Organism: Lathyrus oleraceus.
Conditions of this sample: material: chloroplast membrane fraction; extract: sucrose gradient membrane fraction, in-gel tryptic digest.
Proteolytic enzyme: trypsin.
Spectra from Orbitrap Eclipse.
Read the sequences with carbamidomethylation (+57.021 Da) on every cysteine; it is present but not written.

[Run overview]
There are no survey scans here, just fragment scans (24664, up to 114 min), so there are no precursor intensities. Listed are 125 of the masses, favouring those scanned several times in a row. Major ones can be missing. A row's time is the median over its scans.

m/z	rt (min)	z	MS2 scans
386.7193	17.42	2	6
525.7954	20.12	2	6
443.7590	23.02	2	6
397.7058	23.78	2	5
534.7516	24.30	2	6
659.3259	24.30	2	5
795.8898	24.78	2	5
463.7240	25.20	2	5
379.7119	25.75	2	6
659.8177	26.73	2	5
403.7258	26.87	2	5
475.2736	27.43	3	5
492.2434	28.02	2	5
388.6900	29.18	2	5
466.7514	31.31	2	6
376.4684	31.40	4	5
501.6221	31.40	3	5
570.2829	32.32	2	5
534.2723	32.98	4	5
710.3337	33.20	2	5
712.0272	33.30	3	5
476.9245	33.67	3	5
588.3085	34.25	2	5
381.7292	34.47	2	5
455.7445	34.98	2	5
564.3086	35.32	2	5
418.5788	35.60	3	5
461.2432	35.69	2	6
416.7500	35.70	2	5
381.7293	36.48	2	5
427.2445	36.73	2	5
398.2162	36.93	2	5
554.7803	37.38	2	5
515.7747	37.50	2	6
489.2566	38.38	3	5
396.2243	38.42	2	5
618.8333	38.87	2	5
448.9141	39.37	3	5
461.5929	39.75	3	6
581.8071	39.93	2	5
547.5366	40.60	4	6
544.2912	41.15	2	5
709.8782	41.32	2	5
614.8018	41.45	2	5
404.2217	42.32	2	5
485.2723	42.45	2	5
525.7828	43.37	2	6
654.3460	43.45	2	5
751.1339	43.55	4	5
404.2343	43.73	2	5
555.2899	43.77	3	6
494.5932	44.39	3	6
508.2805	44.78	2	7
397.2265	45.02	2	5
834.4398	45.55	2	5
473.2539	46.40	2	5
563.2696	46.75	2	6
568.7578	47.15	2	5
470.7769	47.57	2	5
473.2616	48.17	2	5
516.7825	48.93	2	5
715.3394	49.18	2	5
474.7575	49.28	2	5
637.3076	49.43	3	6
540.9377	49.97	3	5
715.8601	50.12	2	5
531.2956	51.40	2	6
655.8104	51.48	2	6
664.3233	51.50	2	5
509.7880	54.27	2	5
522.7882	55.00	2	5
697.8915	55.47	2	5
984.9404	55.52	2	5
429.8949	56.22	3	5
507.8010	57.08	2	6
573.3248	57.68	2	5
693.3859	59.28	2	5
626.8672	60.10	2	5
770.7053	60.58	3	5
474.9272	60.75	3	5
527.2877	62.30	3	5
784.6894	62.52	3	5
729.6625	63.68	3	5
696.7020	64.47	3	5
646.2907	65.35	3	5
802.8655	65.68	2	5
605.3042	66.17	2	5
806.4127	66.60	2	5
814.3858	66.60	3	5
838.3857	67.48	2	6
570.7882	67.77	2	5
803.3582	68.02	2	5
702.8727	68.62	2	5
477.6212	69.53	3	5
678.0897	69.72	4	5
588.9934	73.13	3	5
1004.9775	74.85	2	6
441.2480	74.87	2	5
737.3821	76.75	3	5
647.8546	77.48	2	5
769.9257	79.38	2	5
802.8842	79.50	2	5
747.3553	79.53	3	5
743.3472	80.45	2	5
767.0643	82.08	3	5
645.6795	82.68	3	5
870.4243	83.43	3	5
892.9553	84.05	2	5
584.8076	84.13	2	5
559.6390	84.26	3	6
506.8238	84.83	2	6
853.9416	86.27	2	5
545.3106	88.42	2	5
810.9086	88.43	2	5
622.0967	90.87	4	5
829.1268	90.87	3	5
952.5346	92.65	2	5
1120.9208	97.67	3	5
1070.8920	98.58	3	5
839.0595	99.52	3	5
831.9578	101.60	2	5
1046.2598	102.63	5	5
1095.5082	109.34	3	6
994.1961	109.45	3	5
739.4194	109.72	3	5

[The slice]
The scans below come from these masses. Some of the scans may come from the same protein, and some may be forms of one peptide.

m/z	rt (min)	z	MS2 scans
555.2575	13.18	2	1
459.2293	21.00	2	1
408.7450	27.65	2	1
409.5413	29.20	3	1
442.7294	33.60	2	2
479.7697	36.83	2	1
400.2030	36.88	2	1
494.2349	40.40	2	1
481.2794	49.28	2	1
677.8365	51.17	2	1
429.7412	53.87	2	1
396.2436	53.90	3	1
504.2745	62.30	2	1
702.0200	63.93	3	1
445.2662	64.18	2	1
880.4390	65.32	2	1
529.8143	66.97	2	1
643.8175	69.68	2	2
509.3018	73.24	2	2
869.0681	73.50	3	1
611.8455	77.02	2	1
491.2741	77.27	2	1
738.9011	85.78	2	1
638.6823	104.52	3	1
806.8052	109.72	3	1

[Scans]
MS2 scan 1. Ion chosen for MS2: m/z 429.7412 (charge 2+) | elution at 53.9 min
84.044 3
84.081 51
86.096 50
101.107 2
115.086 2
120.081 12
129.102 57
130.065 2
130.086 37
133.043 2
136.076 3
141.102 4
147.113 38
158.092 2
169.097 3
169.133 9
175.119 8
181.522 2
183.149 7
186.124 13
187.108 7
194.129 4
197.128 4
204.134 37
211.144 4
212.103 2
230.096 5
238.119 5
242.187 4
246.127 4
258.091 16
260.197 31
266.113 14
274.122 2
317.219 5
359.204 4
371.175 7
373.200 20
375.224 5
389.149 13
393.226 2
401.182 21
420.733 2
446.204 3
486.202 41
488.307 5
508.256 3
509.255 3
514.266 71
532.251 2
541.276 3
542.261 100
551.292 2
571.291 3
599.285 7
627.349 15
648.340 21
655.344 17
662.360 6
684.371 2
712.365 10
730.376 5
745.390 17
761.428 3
Peptide candidates:
  LPCIDIK, 0.98
Protein: Vacuolar protein sorting-associated protein 13 VPS13 adaptor binding domain-containing protein (KIW84_042736, A0A9D4XGB1)
Assigned peaks: {"129.102": "y1-18", "84.081": "imm K-17", "86.096": "imm L/I", "486.202": "int PCID", "147.113": "y1", "130.086": "y1-17", "260.197": "y2", "648.340": "y5", "373.200": "y6^2+", "745.390": "y6", "389.149": "int CID", "712.365": "b6", "371.175": "b3", "599.285": "b5", "183.149": "a2", "488.307": "y4", "375.224": "y3", "242.187": "y2-18", "211.144": "b2", "571.291": "a5", "420.733": "prec-18^2+", "684.371": "a6", "133.043": "imm C(cam)", "101.107": "imm K"}

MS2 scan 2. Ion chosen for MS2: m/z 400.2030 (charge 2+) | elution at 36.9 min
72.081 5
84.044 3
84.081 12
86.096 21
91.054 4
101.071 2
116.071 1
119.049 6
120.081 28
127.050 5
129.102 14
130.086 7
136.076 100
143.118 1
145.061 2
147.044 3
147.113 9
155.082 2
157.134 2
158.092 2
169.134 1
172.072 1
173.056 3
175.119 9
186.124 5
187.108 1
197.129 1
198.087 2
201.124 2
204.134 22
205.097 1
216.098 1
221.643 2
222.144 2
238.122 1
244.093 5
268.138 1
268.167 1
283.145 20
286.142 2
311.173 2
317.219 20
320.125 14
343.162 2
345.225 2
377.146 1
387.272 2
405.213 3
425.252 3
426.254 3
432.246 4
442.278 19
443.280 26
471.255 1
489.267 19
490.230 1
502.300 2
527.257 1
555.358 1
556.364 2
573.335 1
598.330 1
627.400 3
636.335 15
Peptide candidates:
  YFGDLGK, 0.99
Protein: Vacuolar protein sorting-associated protein 13 VPS13 adaptor binding domain-containing protein (KIW84_042736, A0A9D4XGB1)
Assigned peaks: {"136.076": "imm Y", "120.081": "imm F", "204.134": "y2", "86.096": "imm L/I", "283.145": "a2", "317.219": "y3", "489.267": "y5", "636.335": "y6", "129.102": "y1-18", "320.125": "int FGD", "84.081": "imm K-17", "147.113": "y1", "130.086": "y1-17", "186.124": "y2-18", "432.246": "y4", "286.142": "int GDL", "343.162": "int GDLG", "187.108": "y2-17", "205.097": "int FG", "471.255": "y5-18"}
Probable second peptide in the scan: GDALPGLR, charge 2, m/z 399.73; its peaks: b2 173.056, y1 175.119, b3 244.093, y3 345.225, y4 442.278, y5 555.358

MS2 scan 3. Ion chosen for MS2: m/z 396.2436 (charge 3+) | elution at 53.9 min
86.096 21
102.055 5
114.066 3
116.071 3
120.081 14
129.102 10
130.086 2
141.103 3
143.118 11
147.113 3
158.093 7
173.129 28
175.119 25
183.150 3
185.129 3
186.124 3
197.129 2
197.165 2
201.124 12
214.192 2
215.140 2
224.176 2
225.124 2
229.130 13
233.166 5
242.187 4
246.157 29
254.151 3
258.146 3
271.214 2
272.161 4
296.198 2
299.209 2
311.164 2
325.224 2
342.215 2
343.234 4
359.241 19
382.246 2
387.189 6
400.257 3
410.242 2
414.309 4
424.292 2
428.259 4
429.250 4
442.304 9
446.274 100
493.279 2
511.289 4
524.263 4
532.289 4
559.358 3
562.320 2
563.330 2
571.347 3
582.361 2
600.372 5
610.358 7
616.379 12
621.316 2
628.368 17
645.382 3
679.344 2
Peptide candidates:
  KLTVEGISLAR, 0.99
Protein: Vacuolar protein sorting-associated protein 13 VPS13 adaptor binding domain-containing protein (KIW84_042736, A0A9D4XGB1)
Assigned peaks: {"446.274": "y4", "246.157": "y2", "173.129": "int TV-28", "175.119": "y1", "86.096": "imm L/I", "359.241": "y3", "628.368": "b6", "229.130": "y2-17", "616.379": "y6", "201.124": "int TV", "442.304": "b4", "610.358": "b6-18", "158.093": "y1-17", "387.189": "int TVEG", "102.055": "imm E", "600.372": "a6", "343.234": "b3", "429.250": "y4-17", "414.309": "a4", "242.187": "b2", "428.259": "y4-18", "272.161": "int SLA", "559.358": "y5", "571.347": "b5", "254.151": "int SLA-18", "185.129": "int LA", "258.146": "int GIS", "224.176": "b2-18", "424.292": "b4-18", "325.224": "b3-18", "215.140": "int LT", "197.129": "int LT-18", "342.215": "y3-17", "214.192": "a2"}

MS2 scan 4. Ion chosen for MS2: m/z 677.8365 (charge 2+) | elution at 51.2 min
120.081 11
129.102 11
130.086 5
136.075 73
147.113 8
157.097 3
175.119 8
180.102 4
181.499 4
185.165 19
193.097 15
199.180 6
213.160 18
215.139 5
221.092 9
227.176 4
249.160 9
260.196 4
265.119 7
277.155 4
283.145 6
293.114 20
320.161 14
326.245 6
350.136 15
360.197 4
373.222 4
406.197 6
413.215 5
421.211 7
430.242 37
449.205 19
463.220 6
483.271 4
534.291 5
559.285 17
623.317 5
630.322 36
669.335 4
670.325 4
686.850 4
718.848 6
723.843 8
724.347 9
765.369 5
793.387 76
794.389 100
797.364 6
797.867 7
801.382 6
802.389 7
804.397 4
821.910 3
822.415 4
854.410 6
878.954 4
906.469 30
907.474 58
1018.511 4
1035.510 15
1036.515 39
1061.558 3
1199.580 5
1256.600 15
Peptide candidates:
  VGYEIYAEGPTR, 0.99
Protein: Vacuolar protein sorting-associated protein 13 VPS13 adaptor binding domain-containing protein (KIW84_042736, A0A9D4XGB1)
Assigned peaks: {"793.387": "y7", "136.075": "imm Y", "430.242": "y4", "630.322": "y6", "906.469": "y8", "293.114": "int YE", "449.205": "b4", "559.285": "y5", "1035.510": "y9", "193.097": "int GY-28", "350.136": "int GYE", "320.161": "b3", "129.102": "a2", "221.092": "int GY", "249.160": "int IY-28", "175.119": "y1", "265.119": "int YE-28", "421.211": "a4", "463.220": "int GYEI", "406.197": "int YEI", "413.215": "y4-17", "277.155": "int IY", "373.222": "y3", "157.097": "b2"}

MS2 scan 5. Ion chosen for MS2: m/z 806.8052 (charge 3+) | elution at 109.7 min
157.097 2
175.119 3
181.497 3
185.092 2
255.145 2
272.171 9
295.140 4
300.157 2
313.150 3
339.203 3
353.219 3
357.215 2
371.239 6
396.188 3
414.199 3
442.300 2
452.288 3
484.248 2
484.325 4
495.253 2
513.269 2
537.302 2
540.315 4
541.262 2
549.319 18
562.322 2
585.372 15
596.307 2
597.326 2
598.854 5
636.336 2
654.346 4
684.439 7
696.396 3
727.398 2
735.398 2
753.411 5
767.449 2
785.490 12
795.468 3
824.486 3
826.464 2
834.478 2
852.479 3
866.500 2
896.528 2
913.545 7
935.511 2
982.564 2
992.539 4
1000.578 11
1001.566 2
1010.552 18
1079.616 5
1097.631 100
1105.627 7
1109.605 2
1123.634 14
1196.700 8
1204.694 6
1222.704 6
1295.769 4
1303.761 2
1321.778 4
Peptide candidates:
  LGVSIGPSLGEIVVPSQTVTLVPR, 0.99
Protein: Vacuolar protein sorting-associated protein 13 VPS13 adaptor binding domain-containing protein (KIW84_042736, A0A9D4XGB1)
Assigned peaks: {"1097.631": "y10", "1010.552": "b11", "549.319": "y10^2+", "585.372": "y5", "1123.634": "b12", "785.490": "y7", "1000.578": "y9", "272.171": "y2", "1196.700": "y11", "913.545": "y8", "1105.627": "b12-18", "684.439": "y6", "1222.704": "b13", "371.239": "y3", "1204.694": "b13-18", "1079.616": "y10-18", "598.854": "y11^2+", "992.539": "b11-18", "1295.769": "y12", "540.315": "y10-18^2+", "1321.778": "b14", "484.325": "y4", "295.140": "int PSQ-18", "414.199": "int PSQT", "824.486": "b9", "175.119": "y1", "313.150": "int PSQ", "339.203": "b4-18", "452.288": "b5-18", "1303.761": "b14-18", "513.269": "int PSQTV", "157.097": "int GV", "982.564": "y9-18", "185.092": "int PS", "597.326": "int PSLGEI", "255.145": "y2-17", "357.215": "b4", "896.528": "y8-17", "300.157": "int LGE"}

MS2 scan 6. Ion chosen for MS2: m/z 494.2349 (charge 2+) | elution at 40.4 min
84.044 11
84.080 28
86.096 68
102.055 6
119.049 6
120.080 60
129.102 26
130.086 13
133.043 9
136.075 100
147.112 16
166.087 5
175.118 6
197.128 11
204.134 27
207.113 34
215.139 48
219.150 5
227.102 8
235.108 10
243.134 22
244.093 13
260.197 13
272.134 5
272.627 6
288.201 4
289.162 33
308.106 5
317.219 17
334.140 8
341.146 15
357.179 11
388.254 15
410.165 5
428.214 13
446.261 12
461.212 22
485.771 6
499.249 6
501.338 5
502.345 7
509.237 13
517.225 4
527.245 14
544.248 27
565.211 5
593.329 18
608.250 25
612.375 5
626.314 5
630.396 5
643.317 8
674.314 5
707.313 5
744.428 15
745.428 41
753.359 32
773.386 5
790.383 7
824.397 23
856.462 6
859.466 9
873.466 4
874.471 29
Peptide candidates:
  YACFGEIK, 0.99
Protein: Vacuolar protein sorting-associated protein 13 VPS13 adaptor binding domain-containing protein (KIW84_042736, A0A9D4XGB1)
Assigned peaks: {"136.075": "imm Y", "86.096": "imm L/I", "120.080": "imm F", "207.113": "a2", "753.359": "y6", "84.080": "imm K-17", "129.102": "y1-18", "824.397": "y7", "593.329": "y5", "147.112": "y1", "260.197": "y2", "130.086": "y1-17", "446.261": "y4", "84.044": "imm E-18", "235.108": "b2", "133.043": "imm C(cam)", "334.140": "int FGE", "102.055": "imm E"}
Probable second peptide in the scan: LEDQIALGK, charge 2, m/z 493.78; its peaks: y2 204.134, b2 243.134, y3 317.219, y4 388.254, y5 501.338, y7 744.428, y8 873.466

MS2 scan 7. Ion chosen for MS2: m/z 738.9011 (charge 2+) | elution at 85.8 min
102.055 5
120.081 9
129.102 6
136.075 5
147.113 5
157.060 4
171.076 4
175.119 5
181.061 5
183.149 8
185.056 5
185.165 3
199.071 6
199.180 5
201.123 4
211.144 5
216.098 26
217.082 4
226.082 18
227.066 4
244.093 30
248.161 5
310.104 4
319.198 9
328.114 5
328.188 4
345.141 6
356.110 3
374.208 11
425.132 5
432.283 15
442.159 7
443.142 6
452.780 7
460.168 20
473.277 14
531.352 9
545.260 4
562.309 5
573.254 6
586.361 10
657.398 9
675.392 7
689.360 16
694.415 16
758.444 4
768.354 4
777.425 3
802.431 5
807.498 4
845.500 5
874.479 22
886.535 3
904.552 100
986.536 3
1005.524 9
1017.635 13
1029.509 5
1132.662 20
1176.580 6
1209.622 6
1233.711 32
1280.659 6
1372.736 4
Peptide candidates:
  NETDLPIYVLATK, 0.99
Protein: Vacuolar protein sorting-associated protein 13 VPS13 adaptor binding domain-containing protein (KIW84_042736, A0A9D4XGB1)
Assigned peaks: {"904.552": "y8", "1233.711": "y11", "244.093": "b2", "216.098": "a2", "460.168": "b4", "1132.662": "y10", "226.082": "b2-18", "694.415": "y6", "432.283": "y4", "473.277": "int PIYV", "1017.635": "y9", "374.208": "int PIY", "586.361": "int PIYVL", "657.398": "int PIYVLA", "531.352": "y5", "319.198": "y3", "183.149": "int LP-28", "452.780": "y8^2+", "442.159": "b4-18", "199.071": "int TD-18", "443.142": "b4-17", "345.141": "b3", "129.102": "y1-18", "573.254": "b5", "102.055": "imm E", "136.075": "imm Y", "211.144": "int LP", "248.161": "y2", "328.114": "b3-17", "147.113": "y1", "807.498": "y7", "227.066": "b2-17", "545.260": "a5", "217.082": "int TD", "886.535": "y8-18"}

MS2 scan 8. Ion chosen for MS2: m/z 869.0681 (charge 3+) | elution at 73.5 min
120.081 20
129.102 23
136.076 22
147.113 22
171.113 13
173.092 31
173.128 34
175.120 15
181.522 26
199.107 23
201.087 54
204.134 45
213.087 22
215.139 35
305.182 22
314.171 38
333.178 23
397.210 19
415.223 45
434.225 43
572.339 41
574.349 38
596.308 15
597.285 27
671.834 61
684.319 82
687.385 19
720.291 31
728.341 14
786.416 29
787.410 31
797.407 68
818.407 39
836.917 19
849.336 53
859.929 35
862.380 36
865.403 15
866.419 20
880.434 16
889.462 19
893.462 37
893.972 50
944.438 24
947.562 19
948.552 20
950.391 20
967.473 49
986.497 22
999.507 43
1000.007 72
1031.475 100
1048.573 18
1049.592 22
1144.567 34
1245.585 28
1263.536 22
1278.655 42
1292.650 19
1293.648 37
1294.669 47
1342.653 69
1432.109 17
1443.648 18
Peptide candidates:
  AELTPSTM[Oxidation]SAEEPTLSM[Oxidation]LSYTEGK, 0.99
Protein: Vacuolar protein sorting-associated protein 13 VPS13 adaptor binding domain-containing protein (KIW84_042736, A0A9D4XGB1)
Assigned peaks: {"1031.475": "y9", "684.319": "y6", "1342.653": "y12", "797.407": "y7", "671.834": "y12^2+", "201.087": "b2", "967.473": "y9-64", "204.134": "y2", "415.223": "b4", "434.225": "y4", "1278.655": "y12-64", "314.171": "b3", "215.139": "int LT", "1144.567": "y10", "173.092": "a2", "1245.585": "y11", "597.285": "y5", "944.438": "y8", "129.102": "y1-18", "199.107": "int TP", "333.178": "y3", "147.113": "y1", "1263.536": "b12", "136.076": "imm Y", "397.210": "b4-18", "1443.648": "b14-18", "171.113": "int TP-28"}

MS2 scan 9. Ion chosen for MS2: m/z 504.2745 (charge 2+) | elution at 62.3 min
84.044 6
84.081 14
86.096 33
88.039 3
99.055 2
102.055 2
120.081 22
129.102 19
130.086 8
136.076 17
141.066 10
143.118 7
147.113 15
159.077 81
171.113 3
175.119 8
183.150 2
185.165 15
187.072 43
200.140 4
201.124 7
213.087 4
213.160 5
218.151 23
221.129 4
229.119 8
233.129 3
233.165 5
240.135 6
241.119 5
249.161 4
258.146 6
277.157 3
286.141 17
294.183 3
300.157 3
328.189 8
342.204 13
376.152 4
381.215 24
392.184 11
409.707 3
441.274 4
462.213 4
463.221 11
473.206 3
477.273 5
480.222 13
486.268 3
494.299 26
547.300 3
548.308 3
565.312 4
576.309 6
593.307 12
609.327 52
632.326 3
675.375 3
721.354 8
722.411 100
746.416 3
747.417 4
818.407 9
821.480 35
Peptide candidates:
  DAVLDLYAK, 0.99
Protein: Vacuolar protein sorting-associated protein 13 VPS13 adaptor binding domain-containing protein (KIW84_042736, A0A9D4XGB1)
Assigned peaks: {"722.411": "y6", "159.077": "a2", "609.327": "y5", "187.072": "b2", "821.480": "y7", "86.096": "imm L/I", "494.299": "y4", "381.215": "y3", "218.151": "y2", "129.102": "y1-18", "286.141": "b3", "136.076": "imm Y", "147.113": "y1", "185.165": "int VL-28", "84.081": "imm K-17", "342.204": "int LDL", "392.184": "int DLY", "463.221": "int DLYA", "328.189": "int VLD", "130.086": "y1-17", "229.119": "int LD", "201.124": "y2-17", "143.118": "int AV-28", "258.146": "a3", "477.273": "y4-17", "213.160": "int VL", "200.140": "y2-18", "249.161": "int LY-28", "441.274": "int VLDL", "88.039": "a1", "171.113": "int AV", "277.157": "int LY"}

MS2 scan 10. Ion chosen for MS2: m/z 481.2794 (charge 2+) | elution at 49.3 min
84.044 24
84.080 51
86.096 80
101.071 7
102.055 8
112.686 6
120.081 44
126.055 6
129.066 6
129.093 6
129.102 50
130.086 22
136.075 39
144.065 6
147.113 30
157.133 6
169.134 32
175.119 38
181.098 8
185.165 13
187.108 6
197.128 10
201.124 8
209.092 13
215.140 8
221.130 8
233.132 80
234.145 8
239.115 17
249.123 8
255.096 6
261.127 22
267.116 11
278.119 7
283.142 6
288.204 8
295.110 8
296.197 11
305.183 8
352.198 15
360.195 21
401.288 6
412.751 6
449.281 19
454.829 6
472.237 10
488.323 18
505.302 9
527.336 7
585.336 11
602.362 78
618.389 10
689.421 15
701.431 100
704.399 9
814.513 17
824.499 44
Peptide candidates:
  M[Oxidation]LVNSLIR, 0.99
Protein: Vacuolar protein sorting-associated protein 13 VPS13 adaptor binding domain-containing protein (KIW84_042736, A0A9D4XGB1)
Assigned peaks: {"701.431": "y6", "233.132": "a2", "86.096": "imm L/I", "602.362": "y5", "175.119": "y1", "261.127": "b2", "360.195": "b3", "449.281": "prec-64^2+", "488.323": "y4", "814.513": "y7", "296.197": "b3-64", "585.336": "y5-17", "197.128": "b2-64", "201.124": "int SL", "288.204": "y2", "401.288": "y3"}

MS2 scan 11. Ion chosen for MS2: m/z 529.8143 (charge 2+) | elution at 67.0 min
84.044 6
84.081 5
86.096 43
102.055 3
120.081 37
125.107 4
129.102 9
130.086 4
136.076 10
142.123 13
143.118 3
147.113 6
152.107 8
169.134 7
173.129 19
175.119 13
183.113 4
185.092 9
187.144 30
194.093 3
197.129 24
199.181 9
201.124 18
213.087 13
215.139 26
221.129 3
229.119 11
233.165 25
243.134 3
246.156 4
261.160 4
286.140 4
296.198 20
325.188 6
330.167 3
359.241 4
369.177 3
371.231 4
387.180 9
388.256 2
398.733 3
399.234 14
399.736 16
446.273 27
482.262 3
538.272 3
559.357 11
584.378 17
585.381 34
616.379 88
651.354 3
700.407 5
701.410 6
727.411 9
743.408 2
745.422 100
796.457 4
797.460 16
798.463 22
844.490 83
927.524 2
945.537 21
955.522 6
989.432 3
Against scan 3, the neutral mass is about 128.09 Da lighter. The peaks in common include that scan's y1, y2, y3, y4, y5 and y6. Moved by the same mass: that scan's b3 to 215.139 (b2 here).
Peptide candidates:
  LTVEGISLAR, 0.99
Protein: Vacuolar protein sorting-associated protein 13 VPS13 adaptor binding domain-containing protein (KIW84_042736, A0A9D4XGB1)
Assigned peaks: {"745.422": "y7", "616.379": "y6", "844.490": "y8", "86.096": "imm L/I", "187.144": "a2", "446.273": "y4", "215.139": "b2", "197.129": "b2-18", "945.537": "y9", "296.198": "b3-18", "173.129": "int TV-28", "201.124": "int TV", "175.119": "y1", "559.357": "y5", "229.119": "int VE", "727.411": "y7-18", "84.044": "imm E-18", "183.113": "int TV-18", "371.231": "int GISL", "246.156": "y2", "359.241": "y3", "286.140": "int VEG", "482.262": "b5-18", "102.055": "imm E", "330.167": "int TVE", "927.524": "y9-18"}

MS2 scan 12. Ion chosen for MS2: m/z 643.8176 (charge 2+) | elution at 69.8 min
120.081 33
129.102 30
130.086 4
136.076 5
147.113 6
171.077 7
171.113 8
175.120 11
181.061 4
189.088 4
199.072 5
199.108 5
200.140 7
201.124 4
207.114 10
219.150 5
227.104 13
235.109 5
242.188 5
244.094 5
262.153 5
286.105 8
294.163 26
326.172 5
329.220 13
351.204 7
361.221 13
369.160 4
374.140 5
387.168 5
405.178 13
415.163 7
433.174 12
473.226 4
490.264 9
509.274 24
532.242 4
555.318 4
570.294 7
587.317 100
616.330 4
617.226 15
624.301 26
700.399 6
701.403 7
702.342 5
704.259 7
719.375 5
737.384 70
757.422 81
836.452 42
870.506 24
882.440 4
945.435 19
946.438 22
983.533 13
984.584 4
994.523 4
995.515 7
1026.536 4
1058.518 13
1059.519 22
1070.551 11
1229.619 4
Peptide candidates:
  ESSFVLDGTGFK, 0.99
Protein: Vacuolar protein sorting-associated protein 13 VPS13 adaptor binding domain-containing protein (KIW84_042736, A0A9D4XGB1)
Assigned peaks: {"737.384": "y7", "836.452": "y8", "120.081": "imm F", "129.102": "y1-18", "624.301": "y6", "509.274": "y5", "433.174": "b4-18", "1070.551": "y10", "286.105": "b3-18", "351.204": "y3", "570.294": "y11-18^2+", "147.113": "y1", "719.375": "y7-18", "199.072": "b2-18", "189.088": "a2", "532.242": "b5-18", "130.086": "y1-17"}
Probable second peptide in the scan: KISPEM[Oxidation]QDLIGLPEVSR, charge 3, m/z 643.34; its peaks: y1 175.120, b2 242.188, y2 262.153, b3 329.220, y3 361.221, y4 490.264, b5 555.318, y5 587.317, y6 700.399, y7 757.422, y8 870.506, b8 945.435, b9 1058.518

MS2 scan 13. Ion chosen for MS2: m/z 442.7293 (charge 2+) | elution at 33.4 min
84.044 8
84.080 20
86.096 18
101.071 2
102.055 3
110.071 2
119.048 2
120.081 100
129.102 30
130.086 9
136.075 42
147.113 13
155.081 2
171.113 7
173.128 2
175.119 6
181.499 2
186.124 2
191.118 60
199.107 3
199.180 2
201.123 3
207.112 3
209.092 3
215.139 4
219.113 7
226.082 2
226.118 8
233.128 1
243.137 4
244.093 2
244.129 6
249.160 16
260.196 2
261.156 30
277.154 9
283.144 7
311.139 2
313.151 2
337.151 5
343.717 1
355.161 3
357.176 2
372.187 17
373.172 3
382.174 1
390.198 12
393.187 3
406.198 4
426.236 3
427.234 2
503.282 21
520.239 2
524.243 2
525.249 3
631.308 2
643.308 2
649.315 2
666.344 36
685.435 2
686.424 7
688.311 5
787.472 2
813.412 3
Peptide candidates:
  AFYLENK, 0.99
Protein: Vacuolar protein sorting-associated protein 13 VPS13 adaptor binding domain-containing protein (KIW84_042736, A0A9D4XGB1)
Assigned peaks: {"120.081": "imm F", "191.118": "a2", "136.075": "imm Y", "666.344": "y5", "129.102": "y1-18", "261.156": "y2", "503.282": "y4", "84.080": "imm K-17", "86.096": "imm L/I", "372.187": "y3-18", "249.160": "int YL-28", "147.113": "y1", "390.198": "y3", "130.086": "y1-17", "277.154": "int YL", "84.044": "imm E-18", "283.144": "int FY-28", "219.113": "b2", "244.129": "y2-17", "243.137": "y4-18^2+", "406.198": "int YLE", "373.172": "y3-17", "813.412": "y6", "102.055": "imm E", "649.315": "y5-17", "520.239": "int YLEN", "244.093": "int EN", "311.139": "int FY", "357.176": "int LEN", "226.082": "int EN-18", "382.174": "b3"}

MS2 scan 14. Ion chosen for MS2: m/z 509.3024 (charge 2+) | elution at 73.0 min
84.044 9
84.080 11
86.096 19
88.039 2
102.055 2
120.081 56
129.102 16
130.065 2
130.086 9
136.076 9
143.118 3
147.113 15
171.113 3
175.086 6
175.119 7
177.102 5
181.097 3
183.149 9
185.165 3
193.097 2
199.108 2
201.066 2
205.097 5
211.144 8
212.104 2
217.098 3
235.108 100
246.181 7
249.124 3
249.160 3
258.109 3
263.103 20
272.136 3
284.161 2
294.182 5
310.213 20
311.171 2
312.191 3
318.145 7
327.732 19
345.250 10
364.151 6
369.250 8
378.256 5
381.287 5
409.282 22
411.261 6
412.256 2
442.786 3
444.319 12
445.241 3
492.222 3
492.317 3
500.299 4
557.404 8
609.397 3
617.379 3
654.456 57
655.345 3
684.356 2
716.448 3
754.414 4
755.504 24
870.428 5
Peptide candidates:
  DFTPIVVVK, 0.99
Protein: Vacuolar protein sorting-associated protein 13 VPS13 adaptor binding domain-containing protein (KIW84_042736, A0A9D4XGB1)
Assigned peaks: {"235.108": "a2", "654.456": "y6", "120.081": "imm F", "755.504": "y7", "409.282": "int PIVV", "263.103": "b2", "310.213": "int PIV", "327.732": "y6^2+", "86.096": "imm L/I", "129.102": "y1-18", "147.113": "y1", "444.319": "y4", "84.080": "imm K-17", "345.250": "y3", "183.149": "int PI-28", "130.086": "y1-17", "369.250": "y7-18^2+", "557.404": "y5", "211.144": "int PI", "246.181": "y2", "364.151": "b3", "411.261": "int TPIV", "294.182": "int TPI-18", "378.256": "y7^2+", "500.299": "prec-18^2+", "754.414": "b7-18", "312.191": "int TPI", "442.786": "y8-18^2+", "171.113": "int TP-28", "181.097": "int TP-18", "249.124": "int FT", "655.345": "b6-18", "199.108": "int TP", "88.039": "a1"}

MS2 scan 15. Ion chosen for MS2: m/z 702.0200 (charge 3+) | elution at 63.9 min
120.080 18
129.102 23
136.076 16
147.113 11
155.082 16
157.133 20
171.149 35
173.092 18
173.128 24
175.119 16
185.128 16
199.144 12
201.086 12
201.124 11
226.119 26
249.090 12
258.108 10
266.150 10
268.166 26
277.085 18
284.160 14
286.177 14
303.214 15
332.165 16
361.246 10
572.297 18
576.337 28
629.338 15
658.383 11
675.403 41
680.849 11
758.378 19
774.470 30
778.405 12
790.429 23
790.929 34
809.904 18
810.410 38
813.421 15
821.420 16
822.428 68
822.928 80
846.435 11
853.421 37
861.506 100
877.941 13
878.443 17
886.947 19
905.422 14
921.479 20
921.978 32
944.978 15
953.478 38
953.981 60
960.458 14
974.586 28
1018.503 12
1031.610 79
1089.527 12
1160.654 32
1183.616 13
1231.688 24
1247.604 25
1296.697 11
Peptide candidates:
  LAM[Oxidation]EPSVLGTALM[Oxidation]EGGPDRK, 0.99
Protein: Vacuolar protein sorting-associated protein 13 VPS13 adaptor binding domain-containing protein (KIW84_042736, A0A9D4XGB1)
Assigned peaks: {"822.928": "y16^2+ isotope", "822.428": "y16^2+", "790.929": "y16-64^2+ isotope", "268.166": "b3-64", "1247.604": "y12", "129.102": "y1-18", "790.429": "y16-64^2+", "157.133": "a2", "886.947": "y17^2+", "758.378": "y7", "878.443": "y17-17^2+", "332.165": "b3", "185.128": "b2", "303.214": "y2", "629.338": "y6", "813.421": "y16-18^2+", "905.422": "y8", "286.177": "int TAL", "960.458": "y18^2+", "284.160": "int PSV", "1183.616": "y12-64", "877.941": "y17-18^2+", "1018.503": "y9", "1089.527": "y10", "680.849": "y13^2+", "147.113": "y1", "1296.697": "y13-64", "266.150": "int PSV-18"}

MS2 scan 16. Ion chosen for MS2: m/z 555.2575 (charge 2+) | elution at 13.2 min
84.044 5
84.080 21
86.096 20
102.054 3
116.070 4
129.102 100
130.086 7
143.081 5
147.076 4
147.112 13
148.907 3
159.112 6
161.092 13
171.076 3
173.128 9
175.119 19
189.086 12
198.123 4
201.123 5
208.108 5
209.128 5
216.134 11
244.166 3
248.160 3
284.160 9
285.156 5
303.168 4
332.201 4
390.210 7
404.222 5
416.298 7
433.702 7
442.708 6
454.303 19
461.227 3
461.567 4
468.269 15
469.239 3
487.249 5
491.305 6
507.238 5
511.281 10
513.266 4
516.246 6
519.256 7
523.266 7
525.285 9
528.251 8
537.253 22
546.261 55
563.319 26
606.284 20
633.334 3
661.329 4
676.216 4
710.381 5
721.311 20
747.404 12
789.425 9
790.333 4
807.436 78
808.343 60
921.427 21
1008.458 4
Peptide candidates:
  TSLSDSESQR, 0.99
Protein: Vacuolar protein sorting-associated protein 13 VPS13 adaptor binding domain-containing protein (KIW84_042736, A0A9D4XGB1)
Assigned peaks: {"808.343": "y7", "921.427": "y8", "606.284": "y5", "721.311": "y6", "86.096": "imm L/I", "175.119": "y1", "161.092": "a2", "189.086": "b2", "284.160": "b3-18", "390.210": "y3", "519.256": "y4", "84.044": "imm E-18", "790.333": "y7-18", "1008.458": "y9", "171.076": "b2-18", "102.054": "imm E"}

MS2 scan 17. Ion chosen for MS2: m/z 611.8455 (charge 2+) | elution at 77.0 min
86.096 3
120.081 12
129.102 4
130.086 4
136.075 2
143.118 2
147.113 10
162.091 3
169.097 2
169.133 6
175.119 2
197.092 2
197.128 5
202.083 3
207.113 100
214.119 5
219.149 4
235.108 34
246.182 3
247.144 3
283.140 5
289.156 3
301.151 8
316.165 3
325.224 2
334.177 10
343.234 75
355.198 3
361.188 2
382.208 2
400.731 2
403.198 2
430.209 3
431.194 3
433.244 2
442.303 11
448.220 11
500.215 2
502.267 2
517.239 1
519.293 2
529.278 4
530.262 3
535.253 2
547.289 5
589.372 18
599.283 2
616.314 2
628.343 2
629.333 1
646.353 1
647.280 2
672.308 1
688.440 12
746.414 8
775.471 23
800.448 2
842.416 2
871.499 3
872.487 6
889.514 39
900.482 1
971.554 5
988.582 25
Peptide candidates:
  SFVNSVFVPVK, 0.99
Protein: Vacuolar protein sorting-associated protein 13 VPS13 adaptor binding domain-containing protein (KIW84_042736, A0A9D4XGB1)
Assigned peaks: {"207.113": "a2", "343.234": "y3", "889.514": "y8", "235.108": "b2", "988.582": "y9", "775.471": "y7", "589.372": "y5", "688.440": "y6", "120.081": "imm F", "448.220": "b4", "442.303": "y4", "334.177": "b3", "147.113": "y1", "301.151": "int VNS", "169.133": "int VP-28", "872.487": "y8-17", "197.128": "int VP", "214.119": "int VN", "283.140": "int VNS-18", "971.554": "y9-17", "219.149": "int FV-28", "130.086": "y1-17", "129.102": "y1-18", "430.209": "b4-18", "246.182": "y2", "247.144": "int FV", "431.194": "b4-17", "871.499": "y8-18", "316.165": "b3-18", "202.083": "int NS", "325.224": "y3-18", "433.244": "int SVFV", "535.253": "b5", "616.314": "b6-18", "361.188": "int FVN", "517.239": "b5-18"}

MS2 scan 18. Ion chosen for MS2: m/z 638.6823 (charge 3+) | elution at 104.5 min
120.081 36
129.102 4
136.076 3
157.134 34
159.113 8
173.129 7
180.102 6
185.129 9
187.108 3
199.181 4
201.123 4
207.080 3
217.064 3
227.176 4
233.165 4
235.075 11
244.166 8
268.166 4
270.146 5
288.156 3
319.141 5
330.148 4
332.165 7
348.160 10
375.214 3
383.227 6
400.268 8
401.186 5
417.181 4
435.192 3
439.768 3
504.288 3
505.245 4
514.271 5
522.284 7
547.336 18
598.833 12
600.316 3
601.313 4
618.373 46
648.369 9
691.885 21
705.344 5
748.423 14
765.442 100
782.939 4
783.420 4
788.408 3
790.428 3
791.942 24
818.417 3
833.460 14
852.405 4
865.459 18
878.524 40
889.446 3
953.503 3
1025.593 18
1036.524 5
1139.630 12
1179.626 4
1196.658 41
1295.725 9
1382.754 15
Peptide candidates:
  ALM[Oxidation]SLSVGNFLFAFRPK, 0.99
Protein: Vacuolar protein sorting-associated protein 13 VPS13 adaptor binding domain-containing protein (KIW84_042736, A0A9D4XGB1)
Assigned peaks: {"765.442": "y6", "618.373": "y5", "1196.658": "y10", "878.524": "y7", "120.081": "imm F", "157.134": "a2", "791.942": "y14^2+", "691.885": "y12^2+", "547.336": "y4", "865.459": "y15^2+", "1025.593": "y8", "1382.754": "y12", "748.423": "y13^2+", "833.460": "y15-64^2+", "1139.630": "y9", "598.833": "y10^2+", "235.075": "int M[Oxidation]S", "348.160": "int LM[Oxidation]S", "1295.725": "y11", "648.369": "y11^2+", "185.129": "b2", "159.113": "int SV-28", "244.166": "y2", "400.268": "y3", "173.129": "int SL-28", "332.165": "b3", "522.284": "int FAFR", "383.227": "y6^2+", "401.186": "b4-18", "270.146": "int SLS-18", "319.141": "int GNF", "514.271": "b5-18", "1036.524": "b10", "1179.626": "y10-17", "783.420": "y14-17^2+", "201.123": "int SL", "129.102": "y1-18", "782.939": "y14-18^2+", "268.166": "b3-64", "330.148": "int LM[Oxidation]S-18", "439.768": "y7^2+", "288.156": "int SLS", "889.446": "b9", "217.064": "int M[Oxidation]S-18", "435.192": "int M[Oxidation]SLS", "187.108": "int SV", "207.080": "int M[Oxidation]S-28", "375.214": "int AFR"}

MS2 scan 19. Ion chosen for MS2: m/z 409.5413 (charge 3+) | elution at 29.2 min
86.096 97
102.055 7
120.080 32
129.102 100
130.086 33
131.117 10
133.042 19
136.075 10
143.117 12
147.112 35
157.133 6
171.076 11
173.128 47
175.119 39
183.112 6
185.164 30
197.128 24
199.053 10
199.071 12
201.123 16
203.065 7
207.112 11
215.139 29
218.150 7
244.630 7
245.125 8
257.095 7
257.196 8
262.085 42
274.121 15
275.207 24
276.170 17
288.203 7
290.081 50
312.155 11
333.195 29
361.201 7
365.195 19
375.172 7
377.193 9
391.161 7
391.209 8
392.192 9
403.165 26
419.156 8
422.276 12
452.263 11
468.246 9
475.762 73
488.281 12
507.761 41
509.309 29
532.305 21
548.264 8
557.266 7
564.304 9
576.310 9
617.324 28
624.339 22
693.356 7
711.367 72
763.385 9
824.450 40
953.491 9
Peptide candidates:
  ICEISDSFKK, 0.99
Protein: Vacuolar protein sorting-associated protein 13 VPS13 adaptor binding domain-containing protein (KIW84_042736, A0A9D4XGB1)
Assigned peaks: {"129.102": "y1-18", "86.096": "imm L/I", "711.367": "y6", "824.450": "y7", "147.112": "y1", "130.086": "y1-17", "120.080": "imm F", "509.309": "y4", "403.165": "b3", "275.207": "y2", "624.339": "y5", "133.042": "imm C(cam)", "274.121": "b2", "422.276": "y3", "953.491": "y8", "468.246": "y8-18^2+", "257.196": "y2-18", "548.264": "y9-18^2+", "557.266": "y9^2+", "102.055": "imm E", "693.356": "y6-18", "375.172": "a3"}

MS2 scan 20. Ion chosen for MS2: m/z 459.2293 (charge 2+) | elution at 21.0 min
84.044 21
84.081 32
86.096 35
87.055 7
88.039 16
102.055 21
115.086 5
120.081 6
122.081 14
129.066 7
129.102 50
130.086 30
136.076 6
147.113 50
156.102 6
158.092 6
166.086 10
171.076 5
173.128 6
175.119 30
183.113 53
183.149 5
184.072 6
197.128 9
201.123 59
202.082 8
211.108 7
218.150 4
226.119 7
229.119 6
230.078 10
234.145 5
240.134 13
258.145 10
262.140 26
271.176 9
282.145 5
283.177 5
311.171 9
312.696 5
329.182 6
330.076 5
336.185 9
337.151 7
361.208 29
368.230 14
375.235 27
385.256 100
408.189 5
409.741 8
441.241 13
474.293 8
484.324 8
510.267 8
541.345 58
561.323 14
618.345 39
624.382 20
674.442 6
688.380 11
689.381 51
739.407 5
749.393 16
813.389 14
Peptide candidates:
  NDM[Oxidation]GVPLR, 0.99
Protein: Vacuolar protein sorting-associated protein 13 VPS13 adaptor binding domain-containing protein (KIW84_042736, A0A9D4XGB1)
Assigned peaks: {"385.256": "y3", "541.345": "y5", "86.096": "imm L/I", "175.119": "y1", "624.382": "y6-64", "88.039": "imm D", "368.230": "y3-17", "688.380": "y6", "230.078": "b2", "271.176": "y5^2+", "336.185": "y6-17^2+", "484.324": "y4", "202.082": "a2", "87.055": "a1", "158.092": "y1-17", "739.407": "y7-64"}

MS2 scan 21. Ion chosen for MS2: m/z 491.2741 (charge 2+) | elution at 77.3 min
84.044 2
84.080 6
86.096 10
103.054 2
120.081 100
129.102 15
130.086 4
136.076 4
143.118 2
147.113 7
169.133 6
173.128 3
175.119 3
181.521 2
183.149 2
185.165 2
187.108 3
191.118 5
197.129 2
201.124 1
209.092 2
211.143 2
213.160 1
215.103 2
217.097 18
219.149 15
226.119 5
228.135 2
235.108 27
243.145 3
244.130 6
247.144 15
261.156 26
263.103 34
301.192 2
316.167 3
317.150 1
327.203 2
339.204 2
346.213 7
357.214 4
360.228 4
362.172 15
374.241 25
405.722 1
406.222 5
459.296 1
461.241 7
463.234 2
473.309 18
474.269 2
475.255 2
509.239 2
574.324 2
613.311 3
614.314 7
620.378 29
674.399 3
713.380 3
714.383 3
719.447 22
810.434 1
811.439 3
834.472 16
Peptide candidates:
  FDVFVLNK, 0.99
Protein: Vacuolar protein sorting-associated protein 13 VPS13 adaptor binding domain-containing protein (KIW84_042736, A0A9D4XGB1)
Assigned peaks: {"120.081": "imm F", "263.103": "b2", "620.378": "y5", "235.108": "a2", "261.156": "y2", "374.241": "y3", "719.447": "y6", "473.309": "y4", "834.472": "y7", "247.144": "int VF", "129.102": "y1-18", "362.172": "b3", "219.149": "int VF-28", "86.096": "imm L/I", "461.241": "int DVFV", "147.113": "y1", "346.213": "int VFV", "84.080": "imm K-17", "244.130": "y2-17", "130.086": "y1-17", "357.214": "y3-17", "360.228": "y6^2+", "187.108": "int DV-28", "243.145": "y2-18", "228.135": "int LN", "327.203": "int VLN", "185.165": "int VL-28", "474.269": "int FVLN", "215.103": "int DV", "509.239": "b4", "213.160": "int VL", "459.296": "int VFVL"}

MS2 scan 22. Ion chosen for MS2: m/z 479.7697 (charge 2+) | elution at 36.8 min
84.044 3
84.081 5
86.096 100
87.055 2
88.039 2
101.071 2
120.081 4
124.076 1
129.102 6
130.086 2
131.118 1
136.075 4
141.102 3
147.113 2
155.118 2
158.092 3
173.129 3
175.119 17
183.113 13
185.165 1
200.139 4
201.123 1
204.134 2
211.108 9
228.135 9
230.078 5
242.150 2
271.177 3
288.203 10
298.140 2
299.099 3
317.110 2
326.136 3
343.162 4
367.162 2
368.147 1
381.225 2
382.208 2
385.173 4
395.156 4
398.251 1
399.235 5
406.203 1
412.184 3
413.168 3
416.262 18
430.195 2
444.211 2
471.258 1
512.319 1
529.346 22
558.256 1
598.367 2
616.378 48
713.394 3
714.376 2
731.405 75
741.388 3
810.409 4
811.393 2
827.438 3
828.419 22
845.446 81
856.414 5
Peptide candidates:
  INDSLQLR, 0.99
Protein: Vacuolar protein sorting-associated protein 13 VPS13 adaptor binding domain-containing protein (KIW84_042736, A0A9D4XGB1)
Assigned peaks: {"86.096": "imm L/I", "845.446": "y7", "731.405": "y6", "616.378": "y5", "828.419": "y7-17", "529.346": "y4", "416.262": "y3", "175.119": "y1", "183.113": "int SL-18", "288.203": "y2", "228.135": "b2", "211.108": "b2-17", "399.235": "y3-17", "230.078": "int ND", "343.162": "b3", "200.139": "a2", "827.438": "y7-18", "84.044": "imm Q-17", "173.129": "int SL-28", "713.394": "y6-18", "271.177": "y2-17", "299.099": "int NDS-18", "326.136": "b3-17", "413.168": "b4-17", "158.092": "y1-17", "412.184": "b4-18", "242.150": "int LQ", "430.195": "b4", "87.055": "imm N", "444.211": "int DSLQ", "598.367": "y5-18", "714.376": "y6-17", "101.071": "imm Q", "88.039": "imm D", "317.110": "int NDS", "201.123": "int SL", "512.319": "y4-17", "398.251": "y3-18", "471.258": "prec-17^2+"}

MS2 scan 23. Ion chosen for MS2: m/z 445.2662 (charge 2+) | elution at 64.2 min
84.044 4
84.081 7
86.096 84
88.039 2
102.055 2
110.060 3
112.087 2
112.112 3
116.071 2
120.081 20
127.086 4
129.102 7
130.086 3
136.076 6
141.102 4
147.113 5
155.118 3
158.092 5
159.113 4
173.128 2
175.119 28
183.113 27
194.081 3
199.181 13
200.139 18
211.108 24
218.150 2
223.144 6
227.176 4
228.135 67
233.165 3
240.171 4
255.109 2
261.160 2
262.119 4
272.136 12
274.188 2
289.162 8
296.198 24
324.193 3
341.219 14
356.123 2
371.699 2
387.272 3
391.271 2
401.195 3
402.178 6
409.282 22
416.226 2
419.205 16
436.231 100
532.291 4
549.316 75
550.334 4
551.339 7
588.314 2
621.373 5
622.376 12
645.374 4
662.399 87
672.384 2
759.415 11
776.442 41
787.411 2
Peptide candidates:
  LNLIFNR, 0.99
Protein: Vacuolar protein sorting-associated protein 13 VPS13 adaptor binding domain-containing protein (KIW84_042736, A0A9D4XGB1)
Assigned peaks: {"436.231": "y3", "662.399": "y5", "86.096": "imm L/I", "549.316": "y4", "228.135": "b2", "776.442": "y6", "175.119": "y1", "211.108": "b2-17", "120.081": "imm F", "200.139": "a2", "419.205": "y3-17", "341.219": "b3", "199.181": "int LI-28", "272.136": "y2-17", "759.415": "y6-17", "289.162": "y2", "158.092": "y1-17", "262.119": "int FN", "227.176": "int LI", "532.291": "y4-17", "645.374": "y5-17", "233.165": "int IF-28", "324.193": "b3-17", "261.160": "int IF", "112.087": "imm R-17"}

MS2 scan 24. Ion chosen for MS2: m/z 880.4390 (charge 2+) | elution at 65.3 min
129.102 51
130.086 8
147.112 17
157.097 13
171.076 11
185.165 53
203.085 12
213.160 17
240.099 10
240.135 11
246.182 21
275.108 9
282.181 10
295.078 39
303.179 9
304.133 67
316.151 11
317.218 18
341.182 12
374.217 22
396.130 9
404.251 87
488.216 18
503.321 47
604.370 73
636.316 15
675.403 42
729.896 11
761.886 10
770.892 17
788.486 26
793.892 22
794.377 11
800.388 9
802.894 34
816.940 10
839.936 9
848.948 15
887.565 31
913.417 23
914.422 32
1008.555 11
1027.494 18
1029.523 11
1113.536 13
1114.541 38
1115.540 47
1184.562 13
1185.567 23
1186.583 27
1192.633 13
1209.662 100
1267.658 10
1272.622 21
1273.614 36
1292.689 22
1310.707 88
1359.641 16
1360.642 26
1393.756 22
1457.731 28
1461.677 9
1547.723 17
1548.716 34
Peptide candidates:
  VISTSSASINYFDAQR as its M+1 isotope, 0.90
Protein: Vacuolar protein sorting-associated protein 13 VPS13 adaptor binding domain-containing protein (KIW84_042736, A0A9D4XGB1)
Assigned peaks: {"185.165": "a2", "1115.540": "y9 2nd isotope", "1114.541": "y9 isotope", "914.422": "y7 isotope", "1185.567": "y10 isotope", "913.417": "y7", "374.217": "y3", "213.160": "b2", "636.316": "y5", "1113.536": "y9", "1184.562": "y10", "282.181": "b3-18", "303.179": "y2"}

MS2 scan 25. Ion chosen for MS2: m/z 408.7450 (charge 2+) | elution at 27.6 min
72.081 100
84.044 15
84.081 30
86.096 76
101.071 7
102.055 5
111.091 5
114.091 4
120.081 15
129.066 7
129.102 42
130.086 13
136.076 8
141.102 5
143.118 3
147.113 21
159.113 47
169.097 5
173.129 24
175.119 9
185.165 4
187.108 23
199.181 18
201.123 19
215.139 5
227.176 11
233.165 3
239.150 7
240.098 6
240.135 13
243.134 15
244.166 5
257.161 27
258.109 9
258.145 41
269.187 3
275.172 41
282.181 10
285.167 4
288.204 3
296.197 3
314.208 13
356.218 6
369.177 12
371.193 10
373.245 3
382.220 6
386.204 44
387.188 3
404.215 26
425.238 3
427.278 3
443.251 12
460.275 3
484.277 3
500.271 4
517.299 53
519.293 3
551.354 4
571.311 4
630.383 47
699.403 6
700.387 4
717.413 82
Peptide candidates:
  VSLLEQK, 0.99
Protein: Vacuolar protein sorting-associated protein 13 VPS13 adaptor binding domain-containing protein (KIW84_042736, A0A9D4XGB1)
Assigned peaks: {"72.081": "imm V", "717.413": "y6", "86.096": "imm L/I", "517.299": "y4", "159.113": "a2", "630.383": "y5", "386.204": "y3-18", "129.102": "y1-18", "258.145": "y2-17", "275.172": "y2", "84.081": "imm K-17", "257.161": "y2-18", "404.215": "y3", "173.129": "int SL-28", "187.108": "b2", "147.113": "y1", "201.123": "int SL", "199.181": "int LL-28", "243.134": "int LE", "84.044": "imm E-18", "130.086": "y1-17", "314.208": "int SLL", "443.251": "int SLLE", "227.176": "int LL", "282.181": "b3-18", "371.193": "int LEQ", "258.109": "int EQ", "101.071": "imm Q", "240.098": "int EQ-18", "356.218": "int LLE", "699.403": "y6-18", "215.139": "int LE-28", "102.055": "imm E", "169.097": "b2-18", "700.387": "y6-17", "500.271": "y4-17", "387.188": "y3-17", "296.197": "int SLL-18", "484.277": "int LLEQ"}

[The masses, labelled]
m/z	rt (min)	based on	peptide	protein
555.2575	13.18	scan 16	TSLSDSESQR	Vacuolar protein sorting-associated protein 13 VPS13 adaptor binding domain-containing protein (A0A9D4XGB1)
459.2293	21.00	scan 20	NDM[Oxidation]GVPLR	Vacuolar protein sorting-associated protein 13 VPS13 adaptor binding domain-containing protein (A0A9D4XGB1)
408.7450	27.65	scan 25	VSLLEQK	Vacuolar protein sorting-associated protein 13 VPS13 adaptor binding domain-containing protein (A0A9D4XGB1)
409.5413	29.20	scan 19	ICEISDSFKK	Vacuolar protein sorting-associated protein 13 VPS13 adaptor binding domain-containing protein (A0A9D4XGB1)
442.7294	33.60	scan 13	AFYLENK	Vacuolar protein sorting-associated protein 13 VPS13 adaptor binding domain-containing protein (A0A9D4XGB1)
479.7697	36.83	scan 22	INDSLQLR	Vacuolar protein sorting-associated protein 13 VPS13 adaptor binding domain-containing protein (A0A9D4XGB1)
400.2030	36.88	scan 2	YFGDLGK	Vacuolar protein sorting-associated protein 13 VPS13 adaptor binding domain-containing protein (A0A9D4XGB1)
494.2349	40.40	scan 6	YACFGEIK	Vacuolar protein sorting-associated protein 13 VPS13 adaptor binding domain-containing protein (A0A9D4XGB1)
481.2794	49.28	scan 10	M[Oxidation]LVNSLIR	Vacuolar protein sorting-associated protein 13 VPS13 adaptor binding domain-containing protein (A0A9D4XGB1)
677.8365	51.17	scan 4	VGYEIYAEGPTR	Vacuolar protein sorting-associated protein 13 VPS13 adaptor binding domain-containing protein (A0A9D4XGB1)
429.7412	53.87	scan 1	LPCIDIK	Vacuolar protein sorting-associated protein 13 VPS13 adaptor binding domain-containing protein (A0A9D4XGB1)
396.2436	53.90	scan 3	KLTVEGISLAR	Vacuolar protein sorting-associated protein 13 VPS13 adaptor binding domain-containing protein (A0A9D4XGB1)
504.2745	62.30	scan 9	DAVLDLYAK	Vacuolar protein sorting-associated protein 13 VPS13 adaptor binding domain-containing protein (A0A9D4XGB1)
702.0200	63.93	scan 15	LAM[Oxidation]EPSVLGTALM[Oxidation]EGGPDRK	Vacuolar protein sorting-associated protein 13 VPS13 adaptor binding domain-containing protein (A0A9D4XGB1)
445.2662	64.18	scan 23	LNLIFNR	Vacuolar protein sorting-associated protein 13 VPS13 adaptor binding domain-containing protein (A0A9D4XGB1)
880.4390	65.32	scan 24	VISTSSASINYFDAQR as its M+1 isotope	Vacuolar protein sorting-associated protein 13 VPS13 adaptor binding domain-containing protein (A0A9D4XGB1)
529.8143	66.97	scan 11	LTVEGISLAR	Vacuolar protein sorting-associated protein 13 VPS13 adaptor binding domain-containing protein (A0A9D4XGB1)
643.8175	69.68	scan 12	ESSFVLDGTGFK	Vacuolar protein sorting-associated protein 13 VPS13 adaptor binding domain-containing protein (A0A9D4XGB1)
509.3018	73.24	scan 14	DFTPIVVVK	Vacuolar protein sorting-associated protein 13 VPS13 adaptor binding domain-containing protein (A0A9D4XGB1)
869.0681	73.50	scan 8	AELTPSTM[Oxidation]SAEEPTLSM[Oxidation]LSYTEGK	Vacuolar protein sorting-associated protein 13 VPS13 adaptor binding domain-containing protein (A0A9D4XGB1)
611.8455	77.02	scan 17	SFVNSVFVPVK	Vacuolar protein sorting-associated protein 13 VPS13 adaptor binding domain-containing protein (A0A9D4XGB1)
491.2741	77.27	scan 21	FDVFVLNK	Vacuolar protein sorting-associated protein 13 VPS13 adaptor binding domain-containing protein (A0A9D4XGB1)
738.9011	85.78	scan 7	NETDLPIYVLATK	Vacuolar protein sorting-associated protein 13 VPS13 adaptor binding domain-containing protein (A0A9D4XGB1)
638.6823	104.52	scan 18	ALM[Oxidation]SLSVGNFLFAFRPK	Vacuolar protein sorting-associated protein 13 VPS13 adaptor binding domain-containing protein (A0A9D4XGB1)
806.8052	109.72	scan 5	LGVSIGPSLGEIVVPSQTVTLVPR	Vacuolar protein sorting-associated protein 13 VPS13 adaptor binding domain-containing protein (A0A9D4XGB1)

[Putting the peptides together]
- Scans 1, 2, 3, 4, 5, 6, 7, 8, 9, 10, 11, 12, 13, 14, 15, 16, 17, 18, 19, 20, 21, 22, 23, 24 and 25: 25 peptides of Vacuolar protein sorting-associated protein 13 VPS13 adaptor binding domain-containing protein (KIW84_042736, A0A9D4XGB1). These scans cover residues 46-53, 88-95, 224-231, 248-270, 420-430, 578-601, 700-706, 1574-1581, 1630-1636, 1702-1708, 1750-1765, 2012-2028, 2127-2133, 2262-2274, 2354-2377, 2560-2567, 2614-2625, 2629-2647, 2673-2681, 2779-2788, 2936-2942 and 2986-3005 of its 3204 residues.